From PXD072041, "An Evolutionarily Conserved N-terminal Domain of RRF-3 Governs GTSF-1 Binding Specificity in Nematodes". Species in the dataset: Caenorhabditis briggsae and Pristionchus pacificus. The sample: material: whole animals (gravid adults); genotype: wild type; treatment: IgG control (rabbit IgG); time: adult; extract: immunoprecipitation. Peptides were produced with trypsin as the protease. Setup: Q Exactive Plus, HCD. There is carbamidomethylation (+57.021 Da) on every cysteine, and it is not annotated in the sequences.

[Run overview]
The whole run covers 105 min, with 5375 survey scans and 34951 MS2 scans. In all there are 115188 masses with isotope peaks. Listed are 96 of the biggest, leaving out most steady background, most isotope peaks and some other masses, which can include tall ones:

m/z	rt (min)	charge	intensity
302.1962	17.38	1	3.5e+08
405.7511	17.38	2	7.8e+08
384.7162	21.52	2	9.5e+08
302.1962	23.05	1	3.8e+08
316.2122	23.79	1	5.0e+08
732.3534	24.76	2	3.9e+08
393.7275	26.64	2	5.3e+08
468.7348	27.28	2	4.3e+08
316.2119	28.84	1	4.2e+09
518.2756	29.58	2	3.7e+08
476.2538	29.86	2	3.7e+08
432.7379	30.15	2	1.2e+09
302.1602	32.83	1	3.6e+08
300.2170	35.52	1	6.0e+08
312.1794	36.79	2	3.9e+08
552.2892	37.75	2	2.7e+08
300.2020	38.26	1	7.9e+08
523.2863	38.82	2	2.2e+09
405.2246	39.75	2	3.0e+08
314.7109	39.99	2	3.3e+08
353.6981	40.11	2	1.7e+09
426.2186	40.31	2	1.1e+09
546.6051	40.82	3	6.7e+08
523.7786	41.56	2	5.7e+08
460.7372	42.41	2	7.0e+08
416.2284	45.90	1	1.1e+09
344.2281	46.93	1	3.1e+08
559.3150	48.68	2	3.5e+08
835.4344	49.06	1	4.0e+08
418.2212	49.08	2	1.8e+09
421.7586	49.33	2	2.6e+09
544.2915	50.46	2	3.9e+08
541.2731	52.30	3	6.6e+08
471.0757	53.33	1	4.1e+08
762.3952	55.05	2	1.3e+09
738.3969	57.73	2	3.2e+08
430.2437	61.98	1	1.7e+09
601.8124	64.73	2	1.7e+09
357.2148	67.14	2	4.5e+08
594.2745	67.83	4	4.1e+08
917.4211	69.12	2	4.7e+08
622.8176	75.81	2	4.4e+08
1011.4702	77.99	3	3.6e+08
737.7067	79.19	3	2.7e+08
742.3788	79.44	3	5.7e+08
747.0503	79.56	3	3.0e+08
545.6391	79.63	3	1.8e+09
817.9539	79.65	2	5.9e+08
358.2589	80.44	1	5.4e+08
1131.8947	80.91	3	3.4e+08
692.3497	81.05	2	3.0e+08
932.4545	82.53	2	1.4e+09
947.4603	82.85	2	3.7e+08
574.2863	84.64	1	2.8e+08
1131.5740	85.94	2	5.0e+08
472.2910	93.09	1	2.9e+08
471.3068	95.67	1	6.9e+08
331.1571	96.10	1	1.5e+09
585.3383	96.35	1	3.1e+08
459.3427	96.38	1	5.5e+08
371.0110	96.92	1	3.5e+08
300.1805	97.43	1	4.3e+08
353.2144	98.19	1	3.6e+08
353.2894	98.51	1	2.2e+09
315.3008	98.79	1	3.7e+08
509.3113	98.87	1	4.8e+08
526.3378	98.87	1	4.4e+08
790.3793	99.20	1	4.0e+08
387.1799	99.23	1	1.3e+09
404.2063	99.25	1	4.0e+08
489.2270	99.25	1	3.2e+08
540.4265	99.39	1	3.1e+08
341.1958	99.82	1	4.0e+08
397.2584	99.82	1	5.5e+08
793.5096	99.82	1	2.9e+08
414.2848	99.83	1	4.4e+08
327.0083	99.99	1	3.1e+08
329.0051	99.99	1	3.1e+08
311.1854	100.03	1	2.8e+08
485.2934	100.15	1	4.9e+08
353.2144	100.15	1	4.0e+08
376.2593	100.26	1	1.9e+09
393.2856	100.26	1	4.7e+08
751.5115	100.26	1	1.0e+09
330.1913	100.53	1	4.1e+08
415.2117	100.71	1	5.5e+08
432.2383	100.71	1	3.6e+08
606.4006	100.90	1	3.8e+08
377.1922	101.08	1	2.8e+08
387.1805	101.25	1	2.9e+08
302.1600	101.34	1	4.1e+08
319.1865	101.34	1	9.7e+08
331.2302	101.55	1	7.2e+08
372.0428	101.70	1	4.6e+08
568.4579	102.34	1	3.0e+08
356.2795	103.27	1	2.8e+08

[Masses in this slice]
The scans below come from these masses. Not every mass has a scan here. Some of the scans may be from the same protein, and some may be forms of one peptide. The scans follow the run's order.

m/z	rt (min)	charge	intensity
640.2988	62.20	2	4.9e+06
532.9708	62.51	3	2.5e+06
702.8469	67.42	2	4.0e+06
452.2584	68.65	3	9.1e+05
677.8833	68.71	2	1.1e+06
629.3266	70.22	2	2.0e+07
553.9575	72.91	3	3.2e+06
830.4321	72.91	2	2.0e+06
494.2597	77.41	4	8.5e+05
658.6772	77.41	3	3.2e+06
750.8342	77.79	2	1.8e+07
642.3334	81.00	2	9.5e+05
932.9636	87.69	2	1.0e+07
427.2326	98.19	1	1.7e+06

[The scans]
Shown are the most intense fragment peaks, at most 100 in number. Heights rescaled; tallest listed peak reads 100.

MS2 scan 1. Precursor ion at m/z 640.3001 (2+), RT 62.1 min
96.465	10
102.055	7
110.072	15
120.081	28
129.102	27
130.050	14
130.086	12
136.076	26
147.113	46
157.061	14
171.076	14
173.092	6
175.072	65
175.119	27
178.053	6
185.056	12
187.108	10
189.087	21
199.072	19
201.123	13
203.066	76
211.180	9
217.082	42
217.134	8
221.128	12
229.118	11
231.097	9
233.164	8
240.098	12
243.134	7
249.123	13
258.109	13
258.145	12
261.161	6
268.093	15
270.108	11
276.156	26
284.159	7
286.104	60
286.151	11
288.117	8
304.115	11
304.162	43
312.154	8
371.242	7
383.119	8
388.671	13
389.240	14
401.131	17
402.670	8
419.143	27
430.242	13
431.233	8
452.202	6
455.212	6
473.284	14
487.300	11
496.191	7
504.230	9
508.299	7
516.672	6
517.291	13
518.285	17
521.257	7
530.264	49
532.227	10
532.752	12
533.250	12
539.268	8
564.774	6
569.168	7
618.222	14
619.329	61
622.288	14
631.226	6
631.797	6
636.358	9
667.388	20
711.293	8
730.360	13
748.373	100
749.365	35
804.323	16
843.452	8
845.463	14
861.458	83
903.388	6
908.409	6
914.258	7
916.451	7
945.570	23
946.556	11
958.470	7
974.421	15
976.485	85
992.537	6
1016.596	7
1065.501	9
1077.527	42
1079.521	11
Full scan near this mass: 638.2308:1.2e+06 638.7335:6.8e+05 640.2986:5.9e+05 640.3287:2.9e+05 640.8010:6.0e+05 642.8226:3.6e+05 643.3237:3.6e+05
Fragment matches:
  147.113 y1 +K
  276.156 y2 +E
  389.240 y3 +L
  518.285 y4 +E
  619.329 y5 +T
  748.373 y6 +E
  861.458 y7 +L
  431.233 y7^2
  976.485 y8 +D
  1077.527 y9 +T
  539.268 y9^2
  203.066 b2 +DS
  304.115 b3 +T
  419.143 b4 +D
  532.227 b5 +L
  129.102 y1-H2O
  130.086 y1-NH3
  258.145 y2-H2O
  730.360 y6-H2O
  843.452 y7-H2O
  958.470 y8-H2O
  530.264 y9-H2O^2
  185.056 b2-H2O
  286.104 b3-H2O
  401.131 b4-H2O
  175.072 a2
  504.230 a5
  171.076 int ST-H2O
  189.087 int ST
  199.072 int TD-H2O
  201.123 int DL-CO
  217.082 int TD
  229.118 int DL
  231.097 int ET
  243.134 int LE
  102.055 imm. E
Plausible peptides:
1) DSTDLETELEK [very strong, 99%]
Protein: Lam-2 (WBGene00276112, A0A2A6CR85, Pristionchus pacificus)

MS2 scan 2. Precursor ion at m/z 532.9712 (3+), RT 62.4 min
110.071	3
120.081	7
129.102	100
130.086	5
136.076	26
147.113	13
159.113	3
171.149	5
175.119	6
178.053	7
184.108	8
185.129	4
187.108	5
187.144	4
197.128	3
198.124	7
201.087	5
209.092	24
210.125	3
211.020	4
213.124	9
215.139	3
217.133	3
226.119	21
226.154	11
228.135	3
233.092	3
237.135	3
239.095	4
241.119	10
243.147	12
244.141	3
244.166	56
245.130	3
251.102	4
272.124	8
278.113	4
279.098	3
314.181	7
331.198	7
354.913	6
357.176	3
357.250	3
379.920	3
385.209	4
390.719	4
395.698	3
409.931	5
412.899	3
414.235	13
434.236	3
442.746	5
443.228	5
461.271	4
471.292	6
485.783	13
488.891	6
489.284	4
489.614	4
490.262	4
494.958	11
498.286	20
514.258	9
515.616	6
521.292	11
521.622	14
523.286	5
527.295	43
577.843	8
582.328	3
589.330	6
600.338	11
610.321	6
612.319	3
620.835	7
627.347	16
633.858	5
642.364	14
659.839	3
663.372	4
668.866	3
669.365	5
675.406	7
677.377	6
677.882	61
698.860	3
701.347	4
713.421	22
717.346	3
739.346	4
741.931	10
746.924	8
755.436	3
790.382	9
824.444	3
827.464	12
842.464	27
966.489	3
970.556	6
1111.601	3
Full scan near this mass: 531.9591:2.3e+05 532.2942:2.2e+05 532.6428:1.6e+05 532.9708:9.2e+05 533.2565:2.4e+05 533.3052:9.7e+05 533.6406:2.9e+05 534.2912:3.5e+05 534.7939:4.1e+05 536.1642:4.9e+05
Fragment matches:
  147.113 y1 +K
  244.166 y2 +P
  357.250 y3 +L
  471.292 y4 +N
  600.338 y5 +E
  713.421 y6 +L
  842.464 y7 +E
  970.556 y8 +K
  485.783 y8^2
  577.843 y10^2 +AL
  642.364 y11^2 +E
  677.882 y12^2 +A
  741.931 y13^2 +K
  494.958 y13^3
  243.147 b2 +NK
  314.181 b3 +A
  443.228 b4 +E
  514.258 b5 +A
  627.347 b6 +L
  755.436 b7 +K
  442.746 b8^2 +E
  620.835 b11^2 +LEN
  677.377 b12^2 +L
  129.102 y1-H2O
  130.086 y1-NH3
  226.154 y2-H2O
  582.328 y5-H2O
  669.365 y12-NH3^2
  226.119 b2-NH3
  610.321 b6-NH3
  434.236 b8-NH3^2
  612.319 b11-NH3^2
  668.866 b12-NH3^2
  527.295 precursor-NH3^3
  185.129 int AL
  201.087 int AE
  228.135 int NL
  272.124 int AEA
  357.176 int LEN
  385.209 int AEAL
Plausible peptides:
1) NKAEALKELENLPK [very strong, 99%]
Protein: Lam-2 (WBGene00276112, A0A2A6CR85, Pristionchus pacificus)

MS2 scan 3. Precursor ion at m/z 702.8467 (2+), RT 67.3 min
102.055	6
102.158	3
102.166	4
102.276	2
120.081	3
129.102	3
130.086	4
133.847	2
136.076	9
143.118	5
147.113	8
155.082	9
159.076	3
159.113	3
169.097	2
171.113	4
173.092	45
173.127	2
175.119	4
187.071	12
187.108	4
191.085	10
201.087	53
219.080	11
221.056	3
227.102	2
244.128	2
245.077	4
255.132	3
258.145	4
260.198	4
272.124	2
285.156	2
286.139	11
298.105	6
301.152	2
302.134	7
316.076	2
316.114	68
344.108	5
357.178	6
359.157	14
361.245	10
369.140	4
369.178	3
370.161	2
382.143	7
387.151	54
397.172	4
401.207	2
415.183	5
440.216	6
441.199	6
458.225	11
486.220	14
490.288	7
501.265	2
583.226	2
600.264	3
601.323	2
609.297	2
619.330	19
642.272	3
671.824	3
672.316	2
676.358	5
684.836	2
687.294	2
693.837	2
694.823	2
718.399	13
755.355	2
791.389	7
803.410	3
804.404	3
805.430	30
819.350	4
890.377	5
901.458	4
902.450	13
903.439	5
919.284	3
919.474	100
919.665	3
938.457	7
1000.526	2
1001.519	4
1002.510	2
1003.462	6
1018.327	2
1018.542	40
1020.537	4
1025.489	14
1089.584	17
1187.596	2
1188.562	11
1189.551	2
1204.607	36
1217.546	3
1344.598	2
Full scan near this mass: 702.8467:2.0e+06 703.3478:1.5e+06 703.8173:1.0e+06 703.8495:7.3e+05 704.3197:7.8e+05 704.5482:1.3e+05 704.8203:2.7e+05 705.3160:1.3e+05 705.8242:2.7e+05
Fragment matches:
  147.113 y1 +K
  260.198 y2 +L
  361.245 y3 +T
  490.288 y4 +E
  619.330 y5 +E
  718.399 y6 +V
  805.430 y7 +S
  919.474 y8 +N
  1018.542 y9 +V
  1089.584 y10 +A
  1204.607 y11 +D
  201.087 b2 +AE
  316.114 b3 +D
  387.151 b4 +A
  486.220 b5 +V
  600.264 b6 +N
  687.294 b7 +S
  129.102 y1-H2O
  130.086 y1-NH3
  601.323 y5-H2O
  901.458 y8-H2O
  902.450 y8-NH3
  1000.526 y9-H2O
  1001.519 y9-NH3
  501.265 y9-NH3^2
  298.105 b3-H2O
  369.140 b4-H2O
  173.092 a2
  359.157 a4
  458.225 a5
  693.837 precursor-H2O^2
  143.118 int AV-CO
  159.076 int DA-CO
  159.113 int SV-CO
  169.097 int SV-H2O
  171.113 int AV
  187.071 int DA
  187.108 int SV
  245.077 int ED
  285.156 int AVN
  286.139 int DAV
  301.152 int VNS
  415.183 int EDAV
  102.055 imm. E
Plausible peptides:
1) AEDAVNSVEETLK [very strong, 99%]
Protein: Lam-2 (WBGene00276112, A0A2A6CR85, Pristionchus pacificus)
Looks chimeric with: M[+15.9949]AYSFDSTALER (2+, m/z 703.82): y1 175.119, b2 219.080, b3 382.143, y7 791.389, y8 938.457, y9 1025.489

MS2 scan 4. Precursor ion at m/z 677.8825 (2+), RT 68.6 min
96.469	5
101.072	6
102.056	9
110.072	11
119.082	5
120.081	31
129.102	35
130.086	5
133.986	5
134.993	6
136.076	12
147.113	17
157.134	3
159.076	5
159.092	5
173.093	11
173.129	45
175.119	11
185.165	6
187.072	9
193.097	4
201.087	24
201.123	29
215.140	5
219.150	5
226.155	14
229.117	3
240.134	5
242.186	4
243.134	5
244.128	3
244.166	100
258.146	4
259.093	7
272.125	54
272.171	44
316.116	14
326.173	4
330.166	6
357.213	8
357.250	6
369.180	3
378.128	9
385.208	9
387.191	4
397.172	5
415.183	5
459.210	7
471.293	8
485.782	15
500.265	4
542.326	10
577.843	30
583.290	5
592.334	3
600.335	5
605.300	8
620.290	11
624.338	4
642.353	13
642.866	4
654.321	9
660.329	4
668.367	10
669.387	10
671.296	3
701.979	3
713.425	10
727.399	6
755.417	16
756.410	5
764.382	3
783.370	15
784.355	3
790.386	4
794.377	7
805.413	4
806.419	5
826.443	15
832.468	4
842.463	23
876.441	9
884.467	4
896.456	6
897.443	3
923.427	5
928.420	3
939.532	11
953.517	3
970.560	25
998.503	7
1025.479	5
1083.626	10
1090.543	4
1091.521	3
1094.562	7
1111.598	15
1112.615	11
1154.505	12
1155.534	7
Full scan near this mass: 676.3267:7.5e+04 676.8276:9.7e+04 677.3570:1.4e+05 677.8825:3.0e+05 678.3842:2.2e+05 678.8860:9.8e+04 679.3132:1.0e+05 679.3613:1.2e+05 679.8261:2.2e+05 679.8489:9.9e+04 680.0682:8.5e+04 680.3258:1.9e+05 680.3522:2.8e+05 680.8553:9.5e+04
Compared with scan 2, the neutral mass is about 242.14 Da lighter. Recurring here: that scan's y3, y4, y5, y6, y7, y8, y8^2 and y10^2. Moved by the same mass: that scan's b4 to 201.087 (b2 here), b5 to 272.125 (b3 here), b6 to 385.208 (b4 here).
Fragment matches:
  147.113 y1 +K
  244.166 y2 +P
  357.250 y3 +L
  471.293 y4 +N
  600.335 y5 +E
  713.425 y6 +L
  357.213 y6^2
  842.463 y7 +E
  970.560 y8 +K
  485.782 y8^2
  542.326 y9^2 +L
  577.843 y10^2 +A
  201.087 b2 +AE
  272.125 b3 +A
  385.208 b4 +L
  642.353 b6 +KE
  884.467 b8 +LE
  998.503 b9 +N
  1111.598 b10 +L
  129.102 y1-H2O
  130.086 y1-NH3
  226.155 y2-H2O
  624.338 b6-H2O
  1094.562 b10-NH3
  173.093 a2
  244.128 a3
  215.140 int EL-CO
  240.134 int KE-H2O
  242.186 int LK
  243.134 int EL
  258.146 int KE
  102.056 imm. E
Plausible peptides:
1) AEALKELENLPK [very strong, 99%]
Protein: Lam-2 (WBGene00276112, A0A2A6CR85, Pristionchus pacificus)

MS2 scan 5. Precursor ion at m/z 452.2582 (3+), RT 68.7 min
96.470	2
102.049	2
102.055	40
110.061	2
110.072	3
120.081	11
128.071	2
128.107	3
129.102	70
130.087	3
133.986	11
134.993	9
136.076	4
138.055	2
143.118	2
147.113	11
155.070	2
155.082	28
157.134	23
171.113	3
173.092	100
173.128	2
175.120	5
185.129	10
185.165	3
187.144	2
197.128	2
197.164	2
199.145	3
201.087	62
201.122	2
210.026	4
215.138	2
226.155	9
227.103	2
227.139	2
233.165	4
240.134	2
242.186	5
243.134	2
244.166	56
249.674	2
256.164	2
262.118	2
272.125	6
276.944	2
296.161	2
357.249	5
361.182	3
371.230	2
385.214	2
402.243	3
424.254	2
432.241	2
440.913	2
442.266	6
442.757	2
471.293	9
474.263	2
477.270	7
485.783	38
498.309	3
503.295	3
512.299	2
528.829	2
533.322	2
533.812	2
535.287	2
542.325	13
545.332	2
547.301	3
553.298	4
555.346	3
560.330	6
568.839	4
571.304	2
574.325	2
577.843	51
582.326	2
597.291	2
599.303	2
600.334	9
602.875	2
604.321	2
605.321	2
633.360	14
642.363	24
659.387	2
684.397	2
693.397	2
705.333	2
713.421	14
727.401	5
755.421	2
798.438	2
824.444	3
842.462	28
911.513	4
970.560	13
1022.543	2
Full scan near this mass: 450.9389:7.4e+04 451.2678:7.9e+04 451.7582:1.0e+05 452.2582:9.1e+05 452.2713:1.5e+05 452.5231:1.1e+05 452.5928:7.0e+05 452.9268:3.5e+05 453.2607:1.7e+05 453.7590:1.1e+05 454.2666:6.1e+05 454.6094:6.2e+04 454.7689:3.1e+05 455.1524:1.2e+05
Same neutral mass as scan 4, in a different charge state and at about the same time. Recurring here: scan 4's y4, y5, y6, y7, y8, y8^2, y9^2 and y10^2.
Fragment matches:
  147.113 y1 +K
  244.166 y2 +P
  357.249 y3 +L
  471.293 y4 +N
  600.334 y5 +E
  713.421 y6 +L
  842.462 y7 +E
  970.560 y8 +K
  485.783 y8^2
  542.325 y9^2 +L
  577.843 y10^2 +A
  642.363 y11^2 +E
  201.087 b2 +AE
  272.125 b3 +A
  129.102 y1-H2O
  130.087 y1-NH3
  226.155 y2-H2O
  227.139 y2-NH3
  582.326 y5-H2O
  824.444 y7-H2O
  477.270 y8-NH3^2
  533.322 y9-H2O^2
  533.812 y9-NH3^2
  568.839 y10-H2O^2
  633.360 y11-H2O^2
  547.301 b10-H2O^2
  173.092 a2
  157.134 int AL-CO
  185.129 int AL
  215.138 int EL-CO
  242.186 int LK
  243.134 int EL
  371.230 int LKE
  442.266 int EALK
  102.055 imm. E
Plausible peptides:
1) AEALKELENLPK [very strong, 99%]
Protein: Lam-2 (WBGene00276112, A0A2A6CR85, Pristionchus pacificus)

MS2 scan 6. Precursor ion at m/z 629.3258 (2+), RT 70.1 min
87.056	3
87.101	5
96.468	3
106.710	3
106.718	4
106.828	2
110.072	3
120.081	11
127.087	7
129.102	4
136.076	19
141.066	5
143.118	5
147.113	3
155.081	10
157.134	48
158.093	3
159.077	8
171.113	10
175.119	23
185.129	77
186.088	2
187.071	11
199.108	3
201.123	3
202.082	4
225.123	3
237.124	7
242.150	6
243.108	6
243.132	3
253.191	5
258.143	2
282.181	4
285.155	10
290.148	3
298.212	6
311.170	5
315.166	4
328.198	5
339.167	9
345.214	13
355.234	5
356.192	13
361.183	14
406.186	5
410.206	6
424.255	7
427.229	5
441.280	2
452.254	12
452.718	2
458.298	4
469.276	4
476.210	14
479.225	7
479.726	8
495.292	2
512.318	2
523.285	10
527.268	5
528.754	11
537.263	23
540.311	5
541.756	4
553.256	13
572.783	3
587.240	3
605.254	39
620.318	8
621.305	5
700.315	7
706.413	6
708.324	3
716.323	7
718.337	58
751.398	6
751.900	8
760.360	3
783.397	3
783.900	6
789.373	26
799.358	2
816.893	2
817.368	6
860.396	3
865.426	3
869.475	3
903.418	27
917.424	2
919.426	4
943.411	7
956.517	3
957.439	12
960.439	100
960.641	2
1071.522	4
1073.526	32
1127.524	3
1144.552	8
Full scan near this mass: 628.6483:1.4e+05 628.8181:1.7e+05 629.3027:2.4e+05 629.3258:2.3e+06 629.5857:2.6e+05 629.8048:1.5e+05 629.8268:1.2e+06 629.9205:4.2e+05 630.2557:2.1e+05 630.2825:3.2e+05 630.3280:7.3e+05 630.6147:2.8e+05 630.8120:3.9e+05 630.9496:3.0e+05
Fragment matches:
  175.119 y1 +R
  290.148 y2 +D
  361.183 y3 +A
  476.210 y4 +D
  605.254 y5 +E
  718.337 y6 +L
  789.373 y7 +A
  903.418 y8 +N
  960.439 y9 +G
  1073.526 y10 +I
  537.263 y10^2
  1144.552 y11 +A
  572.783 y11^2
  185.129 b2 +LA
  298.212 b3 +I
  355.234 b4 +G
  469.276 b5 +N
  540.311 b6 +A
  158.093 y1-NH3
  587.240 y5-H2O
  943.411 y9-NH3
  528.754 y10-NH3^2
  1127.524 y11-NH3
  452.254 b5-NH3
  523.285 b6-NH3
  157.134 a2
  441.280 a5
  512.318 a6
  620.318 precursor-H2O^2
  143.118 int IG-CO
  159.077 int DA-CO
  171.113 int IG
  186.088 int NA
  187.071 int DA
  225.123 int LE-H2O
  242.150 int AIG
  243.108 int GNA
  243.132 int LE
  285.155 int IGN
  356.192 int AIGN
  87.056 imm. N
Plausible peptides:
1) LAIGNALEDADR [very strong, 99%]
Protein: Lam-2 (WBGene00276112, A0A2A6CR85, Pristionchus pacificus)

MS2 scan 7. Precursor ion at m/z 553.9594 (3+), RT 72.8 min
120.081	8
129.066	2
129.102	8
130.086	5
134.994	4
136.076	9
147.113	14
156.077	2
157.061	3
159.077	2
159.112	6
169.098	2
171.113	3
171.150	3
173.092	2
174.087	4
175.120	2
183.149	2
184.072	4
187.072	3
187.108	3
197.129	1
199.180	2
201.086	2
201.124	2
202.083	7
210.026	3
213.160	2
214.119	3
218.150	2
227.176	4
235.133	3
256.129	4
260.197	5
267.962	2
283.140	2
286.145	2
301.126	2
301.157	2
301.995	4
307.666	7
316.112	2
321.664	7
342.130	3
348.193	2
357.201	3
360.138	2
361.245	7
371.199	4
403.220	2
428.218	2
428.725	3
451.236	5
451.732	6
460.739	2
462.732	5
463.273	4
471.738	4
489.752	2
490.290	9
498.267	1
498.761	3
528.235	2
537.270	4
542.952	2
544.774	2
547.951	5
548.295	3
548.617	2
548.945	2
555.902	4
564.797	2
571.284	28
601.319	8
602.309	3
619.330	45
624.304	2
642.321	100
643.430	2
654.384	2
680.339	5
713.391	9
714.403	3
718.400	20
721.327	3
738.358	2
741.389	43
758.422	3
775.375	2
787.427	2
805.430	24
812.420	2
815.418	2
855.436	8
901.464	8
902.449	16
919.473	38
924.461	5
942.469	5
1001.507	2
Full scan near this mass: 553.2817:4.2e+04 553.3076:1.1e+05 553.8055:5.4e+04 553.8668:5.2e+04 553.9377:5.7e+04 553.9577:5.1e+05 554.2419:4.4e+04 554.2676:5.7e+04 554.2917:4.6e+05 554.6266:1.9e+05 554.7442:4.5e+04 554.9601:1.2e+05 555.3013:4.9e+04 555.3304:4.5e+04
Compared with scan 3, this peptide measures about 255.18 Da heavier. The peaks in common include scan 3's y1, y2, y3, y4, y5, y6, y7 and y8. Shifted by that mass: that scan's b3 to 571.284 (b5 here), b4 to 642.321 (b6 here), b5 to 741.389 (b7 here), b6 to 855.436 (b8 here), b7 to 942.469 (b9 here).
Fragment matches:
  147.113 y1 +K
  260.197 y2 +L
  361.245 y3 +T
  490.290 y4 +E
  619.330 y5 +E
  718.400 y6 +V
  805.430 y7 +S
  403.220 y7^2
  919.473 y8 +N
  571.284 b5
  286.145 b5^2
  642.321 b6 +A
  321.664 b6^2
  741.389 b7 +V
  371.199 b7^2
  855.436 b8 +N
  428.218 b8^2
  942.469 b9 +S
  471.738 b9^2
  129.102 y1-H2O
  130.086 y1-NH3
  601.319 y5-H2O
  602.309 y5-NH3
  787.427 y7-H2O
  901.464 y8-H2O
  902.449 y8-NH3
  451.236 y8-H2O^2
  451.732 y8-NH3^2
  1001.507 y9-NH3
  120.081 b2-NH3^2
  624.304 b6-H2O
  924.461 b9-H2O
  462.732 b9-H2O^2
  713.391 a7
  547.951 precursor-H2O^3
  159.077 int DA-CO
  159.112 int SV-CO
  169.098 int SV-H2O
  171.113 int AV
  173.092 int AE-CO
  174.087 int NS-CO
  184.072 int NS-H2O
  187.072 int DA
  187.108 int SV
  201.086 int AE
  202.083 int NS
  214.119 int VN
  316.112 int AED
  342.130 int EET-H2O
  360.138 int EET
Plausible peptides:
1) VRAEDAVNSVEETLK [very strong, 99%]
Protein: Lam-2 (WBGene00276112, A0A2A6CR85, Pristionchus pacificus)

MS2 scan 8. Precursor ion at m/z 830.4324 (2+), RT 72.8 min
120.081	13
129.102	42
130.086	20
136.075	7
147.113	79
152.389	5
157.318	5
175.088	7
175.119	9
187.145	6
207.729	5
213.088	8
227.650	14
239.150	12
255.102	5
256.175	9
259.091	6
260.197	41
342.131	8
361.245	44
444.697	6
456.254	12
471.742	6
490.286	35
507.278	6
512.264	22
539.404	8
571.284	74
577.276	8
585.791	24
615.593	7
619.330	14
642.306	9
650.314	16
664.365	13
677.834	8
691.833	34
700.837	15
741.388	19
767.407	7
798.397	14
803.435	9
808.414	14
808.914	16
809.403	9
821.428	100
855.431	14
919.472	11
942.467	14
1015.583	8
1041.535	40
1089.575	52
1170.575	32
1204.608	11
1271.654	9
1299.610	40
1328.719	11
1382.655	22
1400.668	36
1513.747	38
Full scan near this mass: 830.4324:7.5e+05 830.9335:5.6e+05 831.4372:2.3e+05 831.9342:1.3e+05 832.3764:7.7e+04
Same neutral mass as scan 7, at another charge and at about the same time. Recurring here: that scan's b9, b9^2, y1, y2, y3, y4, y5 and y8.
Fragment matches:
  147.113 y1 +K
  260.197 y2 +L
  361.245 y3 +T
  490.286 y4 +E
  619.330 y5 +E
  919.472 y8 +NSV
  1089.575 y10 +AV
  1204.608 y11 +D
  256.175 b2 +VR
  456.254 b4 +AE
  571.284 b5 +D
  741.388 b7 +AV
  855.431 b8 +N
  942.467 b9 +S
  471.742 b9^2
  1041.535 b10 +V
  1170.575 b11 +E
  585.791 b11^2
  1299.610 b12 +E
  650.314 b12^2
  1400.668 b13 +T
  700.837 b13^2
  1513.747 b14 +L
  129.102 y1-H2O
  130.086 y1-NH3
  239.150 b2-NH3
  512.264 b10-H2O^2
  577.276 b11-NH3^2
  1382.655 b13-H2O
  691.833 b13-H2O^2
  821.428 precursor-H2O^2
  259.091 int EE
Plausible peptides:
1) VRAEDAVNSVEETLK [very strong, 99%]
Protein: Lam-2 (WBGene00276112, A0A2A6CR85, Pristionchus pacificus)

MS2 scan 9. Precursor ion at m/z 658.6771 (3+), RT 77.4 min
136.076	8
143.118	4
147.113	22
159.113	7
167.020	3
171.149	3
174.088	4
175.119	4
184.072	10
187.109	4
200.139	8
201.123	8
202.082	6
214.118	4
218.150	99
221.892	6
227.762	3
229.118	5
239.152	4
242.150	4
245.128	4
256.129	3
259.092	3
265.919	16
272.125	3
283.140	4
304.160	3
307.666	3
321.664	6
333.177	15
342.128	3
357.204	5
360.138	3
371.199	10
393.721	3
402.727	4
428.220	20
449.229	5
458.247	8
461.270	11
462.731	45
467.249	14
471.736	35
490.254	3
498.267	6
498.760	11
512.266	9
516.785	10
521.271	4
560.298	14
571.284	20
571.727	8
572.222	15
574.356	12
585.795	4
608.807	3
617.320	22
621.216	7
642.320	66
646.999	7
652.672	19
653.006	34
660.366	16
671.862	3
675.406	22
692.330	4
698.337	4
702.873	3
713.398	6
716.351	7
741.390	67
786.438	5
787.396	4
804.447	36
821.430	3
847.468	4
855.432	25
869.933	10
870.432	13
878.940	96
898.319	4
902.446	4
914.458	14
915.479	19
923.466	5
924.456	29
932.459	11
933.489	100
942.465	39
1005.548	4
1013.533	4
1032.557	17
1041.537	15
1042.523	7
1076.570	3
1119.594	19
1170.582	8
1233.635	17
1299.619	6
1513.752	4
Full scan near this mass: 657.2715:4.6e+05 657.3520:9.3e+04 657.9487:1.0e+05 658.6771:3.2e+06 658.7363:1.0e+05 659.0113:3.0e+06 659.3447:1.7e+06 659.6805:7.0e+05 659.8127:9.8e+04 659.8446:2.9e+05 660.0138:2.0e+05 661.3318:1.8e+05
Relative to scan 7, this peptide measures about 314.15 Da heavier. The peaks in common include scan 7's b6^2, b7, b7^2, b8, b8^2, b9, b9^2 and y1. Shifted by that mass: that scan's y2 to 574.356 (y5 here), y3 to 675.406 (y6 here), y4 to 804.447 (y7 here), y5 to 933.489 (y8 here), y6 to 1032.557 (y9 here).
Fragment matches:
  147.113 y1 +K
  218.150 y2 +A
  333.177 y3 +D
  461.270 y4 +K
  574.356 y5 +L
  675.406 y6 +T
  804.447 y7 +E
  402.727 y7^2
  933.489 y8 +E
  467.249 y8^2
  1032.557 y9 +V
  516.785 y9^2
  1119.594 y10 +S
  560.298 y10^2
  1233.635 y11 +N
  617.320 y11^2
  571.284 b5
  642.320 b6 +A
  321.664 b6^2
  741.390 b7 +V
  371.199 b7^2
  855.432 b8 +N
  428.220 b8^2
  942.465 b9 +S
  471.736 b9^2
  1041.537 b10 +V
  521.271 b10^2
  1170.582 b11 +E
  585.795 b11^2
  1299.619 b12 +E
  1513.752 b14 +TL
  821.430 b15^2 +K
  878.940 b16^2 +D
  914.458 b17^2 +A
  200.139 y2-H2O
  201.123 y2-NH3
  786.438 y7-H2O
  393.721 y7-H2O^2
  915.479 y8-H2O
  458.247 y8-H2O^2
  608.807 y11-NH3^2
  239.152 b2-NH3
  924.456 b9-H2O
  462.731 b9-H2O^2
  512.266 b10-H2O^2
  692.330 b13-NH3^2
  869.933 b16-H2O^2
  870.432 b16-NH3^2
  713.398 a7
  1013.533 a10
  652.672 precursor-H2O^3
  653.006 precursor-NH3^3
  159.113 int SV-CO
  174.088 int NS-CO
  184.072 int NS-H2O
  187.109 int SV
  202.082 int NS
  214.118 int VN
  229.118 int VE
  259.092 int EE
  342.128 int EET-H2O
  360.138 int EET
Plausible peptides:
1) VRAEDAVNSVEETLKDAK [very strong, 99%]
Protein: Lam-2 (WBGene00276112, A0A2A6CR85, Pristionchus pacificus)

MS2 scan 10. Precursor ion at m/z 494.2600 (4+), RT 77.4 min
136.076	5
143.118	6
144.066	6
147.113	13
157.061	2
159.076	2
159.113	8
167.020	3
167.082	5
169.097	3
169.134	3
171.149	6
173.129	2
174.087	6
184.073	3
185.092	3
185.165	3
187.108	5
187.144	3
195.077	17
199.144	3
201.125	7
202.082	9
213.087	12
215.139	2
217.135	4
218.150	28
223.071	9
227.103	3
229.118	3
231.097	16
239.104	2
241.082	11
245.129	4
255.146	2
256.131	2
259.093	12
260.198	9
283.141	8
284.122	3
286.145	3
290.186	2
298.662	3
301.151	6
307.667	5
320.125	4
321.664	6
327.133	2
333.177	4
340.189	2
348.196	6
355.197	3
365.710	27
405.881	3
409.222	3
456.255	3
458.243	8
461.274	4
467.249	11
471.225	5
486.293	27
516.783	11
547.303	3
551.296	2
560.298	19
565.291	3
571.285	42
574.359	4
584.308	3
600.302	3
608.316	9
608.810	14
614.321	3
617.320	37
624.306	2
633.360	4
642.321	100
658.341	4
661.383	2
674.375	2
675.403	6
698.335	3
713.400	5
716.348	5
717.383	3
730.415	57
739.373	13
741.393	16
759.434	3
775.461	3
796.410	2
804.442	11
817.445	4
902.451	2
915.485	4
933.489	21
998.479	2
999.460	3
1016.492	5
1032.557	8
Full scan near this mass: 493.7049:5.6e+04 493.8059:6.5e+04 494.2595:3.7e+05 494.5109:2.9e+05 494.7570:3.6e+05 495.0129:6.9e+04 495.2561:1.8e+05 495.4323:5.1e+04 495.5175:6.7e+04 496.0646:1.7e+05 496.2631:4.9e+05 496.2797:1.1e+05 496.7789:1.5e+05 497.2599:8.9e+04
The same neutral mass as scan 9, in a different charge state and at about the same time. The peaks in common include that scan's y6, y7, y8, y8^2, y9, y9^2, y10^2 and y11^2.
Fragment matches:
  147.113 y1 +K
  218.150 y2 +A
  333.177 y3 +D
  461.274 y4 +K
  574.359 y5 +L
  675.403 y6 +T
  804.442 y7 +E
  933.489 y8 +E
  467.249 y8^2
  1032.557 y9 +V
  516.783 y9^2
  560.298 y10^2 +S
  617.320 y11^2 +N
  456.255 b4
  571.285 b5 +D
  286.145 b5^2
  642.321 b6 +A
  321.664 b6^2
  741.393 b7 +V
  201.125 y2-NH3
  915.485 y8-H2O
  458.243 y8-H2O^2
  551.296 y10-H2O^2
  608.316 y11-H2O^2
  608.810 y11-NH3^2
  658.341 y12-NH3^2
  624.306 b6-H2O
  713.400 a7
  159.113 int SV-CO
  169.097 int SV-H2O
  174.087 int NS-CO
  184.073 int NS-H2O
  187.108 int SV
  187.144 int TL-CO
  202.082 int NS
  213.087 int ET-H2O
  215.139 int TL
  229.118 int VE
  231.097 int ET
  241.082 int EE-H2O
  259.093 int EE
  283.141 int VNS-H2O
  301.151 int VNS
Plausible peptides:
1) VRAEDAVNSVEETLKDAK [very strong, 99%]
Protein: Lam-2 (WBGene00276112, A0A2A6CR85, Pristionchus pacificus)

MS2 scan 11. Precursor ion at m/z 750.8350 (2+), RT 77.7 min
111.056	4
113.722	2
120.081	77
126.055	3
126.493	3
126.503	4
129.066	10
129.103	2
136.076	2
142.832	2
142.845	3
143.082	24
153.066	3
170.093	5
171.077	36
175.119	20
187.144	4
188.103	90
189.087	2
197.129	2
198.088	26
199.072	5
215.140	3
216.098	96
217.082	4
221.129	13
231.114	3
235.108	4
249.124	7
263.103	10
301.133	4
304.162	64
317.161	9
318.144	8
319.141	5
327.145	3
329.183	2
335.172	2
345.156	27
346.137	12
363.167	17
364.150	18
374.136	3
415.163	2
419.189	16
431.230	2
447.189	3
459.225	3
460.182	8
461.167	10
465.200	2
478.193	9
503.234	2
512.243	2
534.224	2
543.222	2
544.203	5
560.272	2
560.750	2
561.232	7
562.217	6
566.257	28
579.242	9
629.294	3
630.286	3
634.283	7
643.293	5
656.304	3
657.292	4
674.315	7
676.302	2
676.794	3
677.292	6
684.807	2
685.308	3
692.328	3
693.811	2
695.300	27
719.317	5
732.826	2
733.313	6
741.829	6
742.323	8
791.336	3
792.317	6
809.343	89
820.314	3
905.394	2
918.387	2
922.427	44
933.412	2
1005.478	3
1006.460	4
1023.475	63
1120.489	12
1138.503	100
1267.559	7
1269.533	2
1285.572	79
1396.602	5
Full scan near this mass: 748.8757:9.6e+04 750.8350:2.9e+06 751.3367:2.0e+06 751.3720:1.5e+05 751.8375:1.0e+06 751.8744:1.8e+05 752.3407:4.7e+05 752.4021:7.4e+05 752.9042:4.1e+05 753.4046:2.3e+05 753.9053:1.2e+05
Fragment matches:
  175.119 y1 +R
  304.162 y2 +E
  419.189 y3 +D
  566.257 y4 +F
  695.300 y5 +E
  809.343 y6 +N
  922.427 y7 +L
  1023.475 y8 +T
  512.243 y8^2
  1138.503 y9 +D
  1285.572 y10 +F
  643.293 y10^2
  693.811 y11^2 +T
  216.098 b2 +NT
  363.167 b3 +F
  478.193 b4 +D
  579.242 b5 +T
  692.328 b6 +L
  677.292 y5-H2O
  791.336 y6-H2O
  792.317 y6-NH3
  905.394 y7-NH3
  503.234 y8-H2O^2
  1120.489 y9-H2O
  560.750 y9-H2O^2
  1267.559 y10-H2O
  634.283 y10-H2O^2
  684.807 y11-H2O^2
  198.088 b2-H2O
  199.072 b2-NH3
  345.156 b3-H2O
  346.137 b3-NH3
  460.182 b4-H2O
  461.167 b4-NH3
  561.232 b5-H2O
  562.217 b5-NH3
  674.315 b6-H2O
  918.387 b8-NH3
  188.103 a2
  335.172 a3
  741.829 precursor-H2O^2
  742.323 precursor-NH3^2
  187.144 int TL-CO
  189.087 int DT-CO
  197.129 int TL-H2O
  215.140 int TL
  217.082 int DT
  221.129 int TF-CO
  231.114 int TF-H2O
  235.108 int FD-CO
  249.124 int TF
  263.103 int FD
  329.183 int TLN
  364.150 int TFD
  465.200 int TFDT
  120.081 imm. F
  685.308 y11-H2O^2 iso1
Plausible peptides:
1) NTFDTLNEFDER [very strong, 99%]
Protein: Lam-2 (WBGene00276112, A0A2A6CR85, Pristionchus pacificus)

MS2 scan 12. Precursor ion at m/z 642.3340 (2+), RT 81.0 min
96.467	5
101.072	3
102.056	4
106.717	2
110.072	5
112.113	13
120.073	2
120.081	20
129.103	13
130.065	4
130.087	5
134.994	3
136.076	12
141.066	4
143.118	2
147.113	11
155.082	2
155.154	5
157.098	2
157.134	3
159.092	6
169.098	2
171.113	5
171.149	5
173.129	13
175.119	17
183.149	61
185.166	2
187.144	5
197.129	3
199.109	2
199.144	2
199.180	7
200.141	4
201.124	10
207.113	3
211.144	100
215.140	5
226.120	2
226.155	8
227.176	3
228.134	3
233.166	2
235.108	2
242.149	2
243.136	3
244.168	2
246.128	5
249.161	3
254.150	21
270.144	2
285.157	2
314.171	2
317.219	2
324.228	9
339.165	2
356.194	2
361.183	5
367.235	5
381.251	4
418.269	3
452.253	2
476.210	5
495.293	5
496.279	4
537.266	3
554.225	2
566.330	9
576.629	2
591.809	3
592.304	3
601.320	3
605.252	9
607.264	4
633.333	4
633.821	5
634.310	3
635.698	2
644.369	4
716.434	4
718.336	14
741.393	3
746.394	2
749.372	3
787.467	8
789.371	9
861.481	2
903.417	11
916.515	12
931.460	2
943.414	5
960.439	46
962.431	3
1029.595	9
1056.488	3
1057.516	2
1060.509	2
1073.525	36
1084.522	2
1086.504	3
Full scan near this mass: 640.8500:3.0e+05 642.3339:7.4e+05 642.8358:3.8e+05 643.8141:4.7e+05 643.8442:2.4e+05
Against scan 6, this peptide measures about 26.02 Da heavier. The peaks in common include that scan's y4, y5, y6, y7, y8, y9, y10 and y10^2. Shifted by that mass: scan 6's b2 to 211.144, b3 to 324.228, b4 to 381.251, b5 to 495.293, b6 to 566.330.
Fragment matches:
  175.119 y1 +R
  361.183 y3 +AD
  476.210 y4 +D
  605.252 y5 +E
  718.336 y6 +L
  789.371 y7 +A
  903.417 y8 +N
  960.439 y9 +G
  1073.525 y10 +I
  537.266 y10^2
  211.144 b2 +[+26.0157]-LA
  324.228 b3 +I
  381.251 b4 +G
  495.293 b5 +N
  566.330 b6 +A
  943.414 y9-NH3
  1056.488 y10-NH3
  112.113 a1
  183.149 a2
  633.333 precursor-H2O^2
  633.821 precursor-NH3^2
  143.118 int IG-CO
  171.113 int IG
  215.140 int LE-CO
  242.149 int AIG
  243.136 int LE
  285.157 int IGN
  314.171 int ALE
  356.194 int AIGN
  102.056 imm. E
Plausible peptides:
1) [+26.0157]-LAIGNALEDADR [strong, 85%]
Protein: Lam-2 (WBGene00276112, A0A2A6CR85, Pristionchus pacificus)

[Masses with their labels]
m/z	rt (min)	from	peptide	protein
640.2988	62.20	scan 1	DSTDLETELEK	Lam-2 (A0A2A6CR85)
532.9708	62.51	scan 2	NKAEALKELENLPK	Lam-2 (A0A2A6CR85)
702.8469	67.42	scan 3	AEDAVNSVEETLK	Lam-2 (A0A2A6CR85)
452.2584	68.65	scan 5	AEALKELENLPK	Lam-2 (A0A2A6CR85)
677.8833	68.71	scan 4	AEALKELENLPK	Lam-2 (A0A2A6CR85)
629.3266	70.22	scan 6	LAIGNALEDADR	Lam-2 (A0A2A6CR85)
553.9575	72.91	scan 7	VRAEDAVNSVEETLK	Lam-2 (A0A2A6CR85)
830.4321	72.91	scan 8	VRAEDAVNSVEETLK	Lam-2 (A0A2A6CR85)
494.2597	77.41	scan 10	VRAEDAVNSVEETLKDAK	Lam-2 (A0A2A6CR85)
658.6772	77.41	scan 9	VRAEDAVNSVEETLKDAK	Lam-2 (A0A2A6CR85)
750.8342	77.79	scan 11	NTFDTLNEFDER	Lam-2 (A0A2A6CR85)
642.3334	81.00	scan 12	[+26.0157]-LAIGNALEDADR	Lam-2 (A0A2A6CR85)
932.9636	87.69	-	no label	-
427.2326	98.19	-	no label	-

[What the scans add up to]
- Scans 1, 2, 3, 4, 5, 6, 7, 8, 9, 10, 11 and 12: 8 peptides of Lam-2 (WBGene00276112, A0A2A6CR85, Pristionchus pacificus). These scans cover residues 1370-1399, 1403-1416, 1433-1444 and 1459-1469 of its 1614 residues.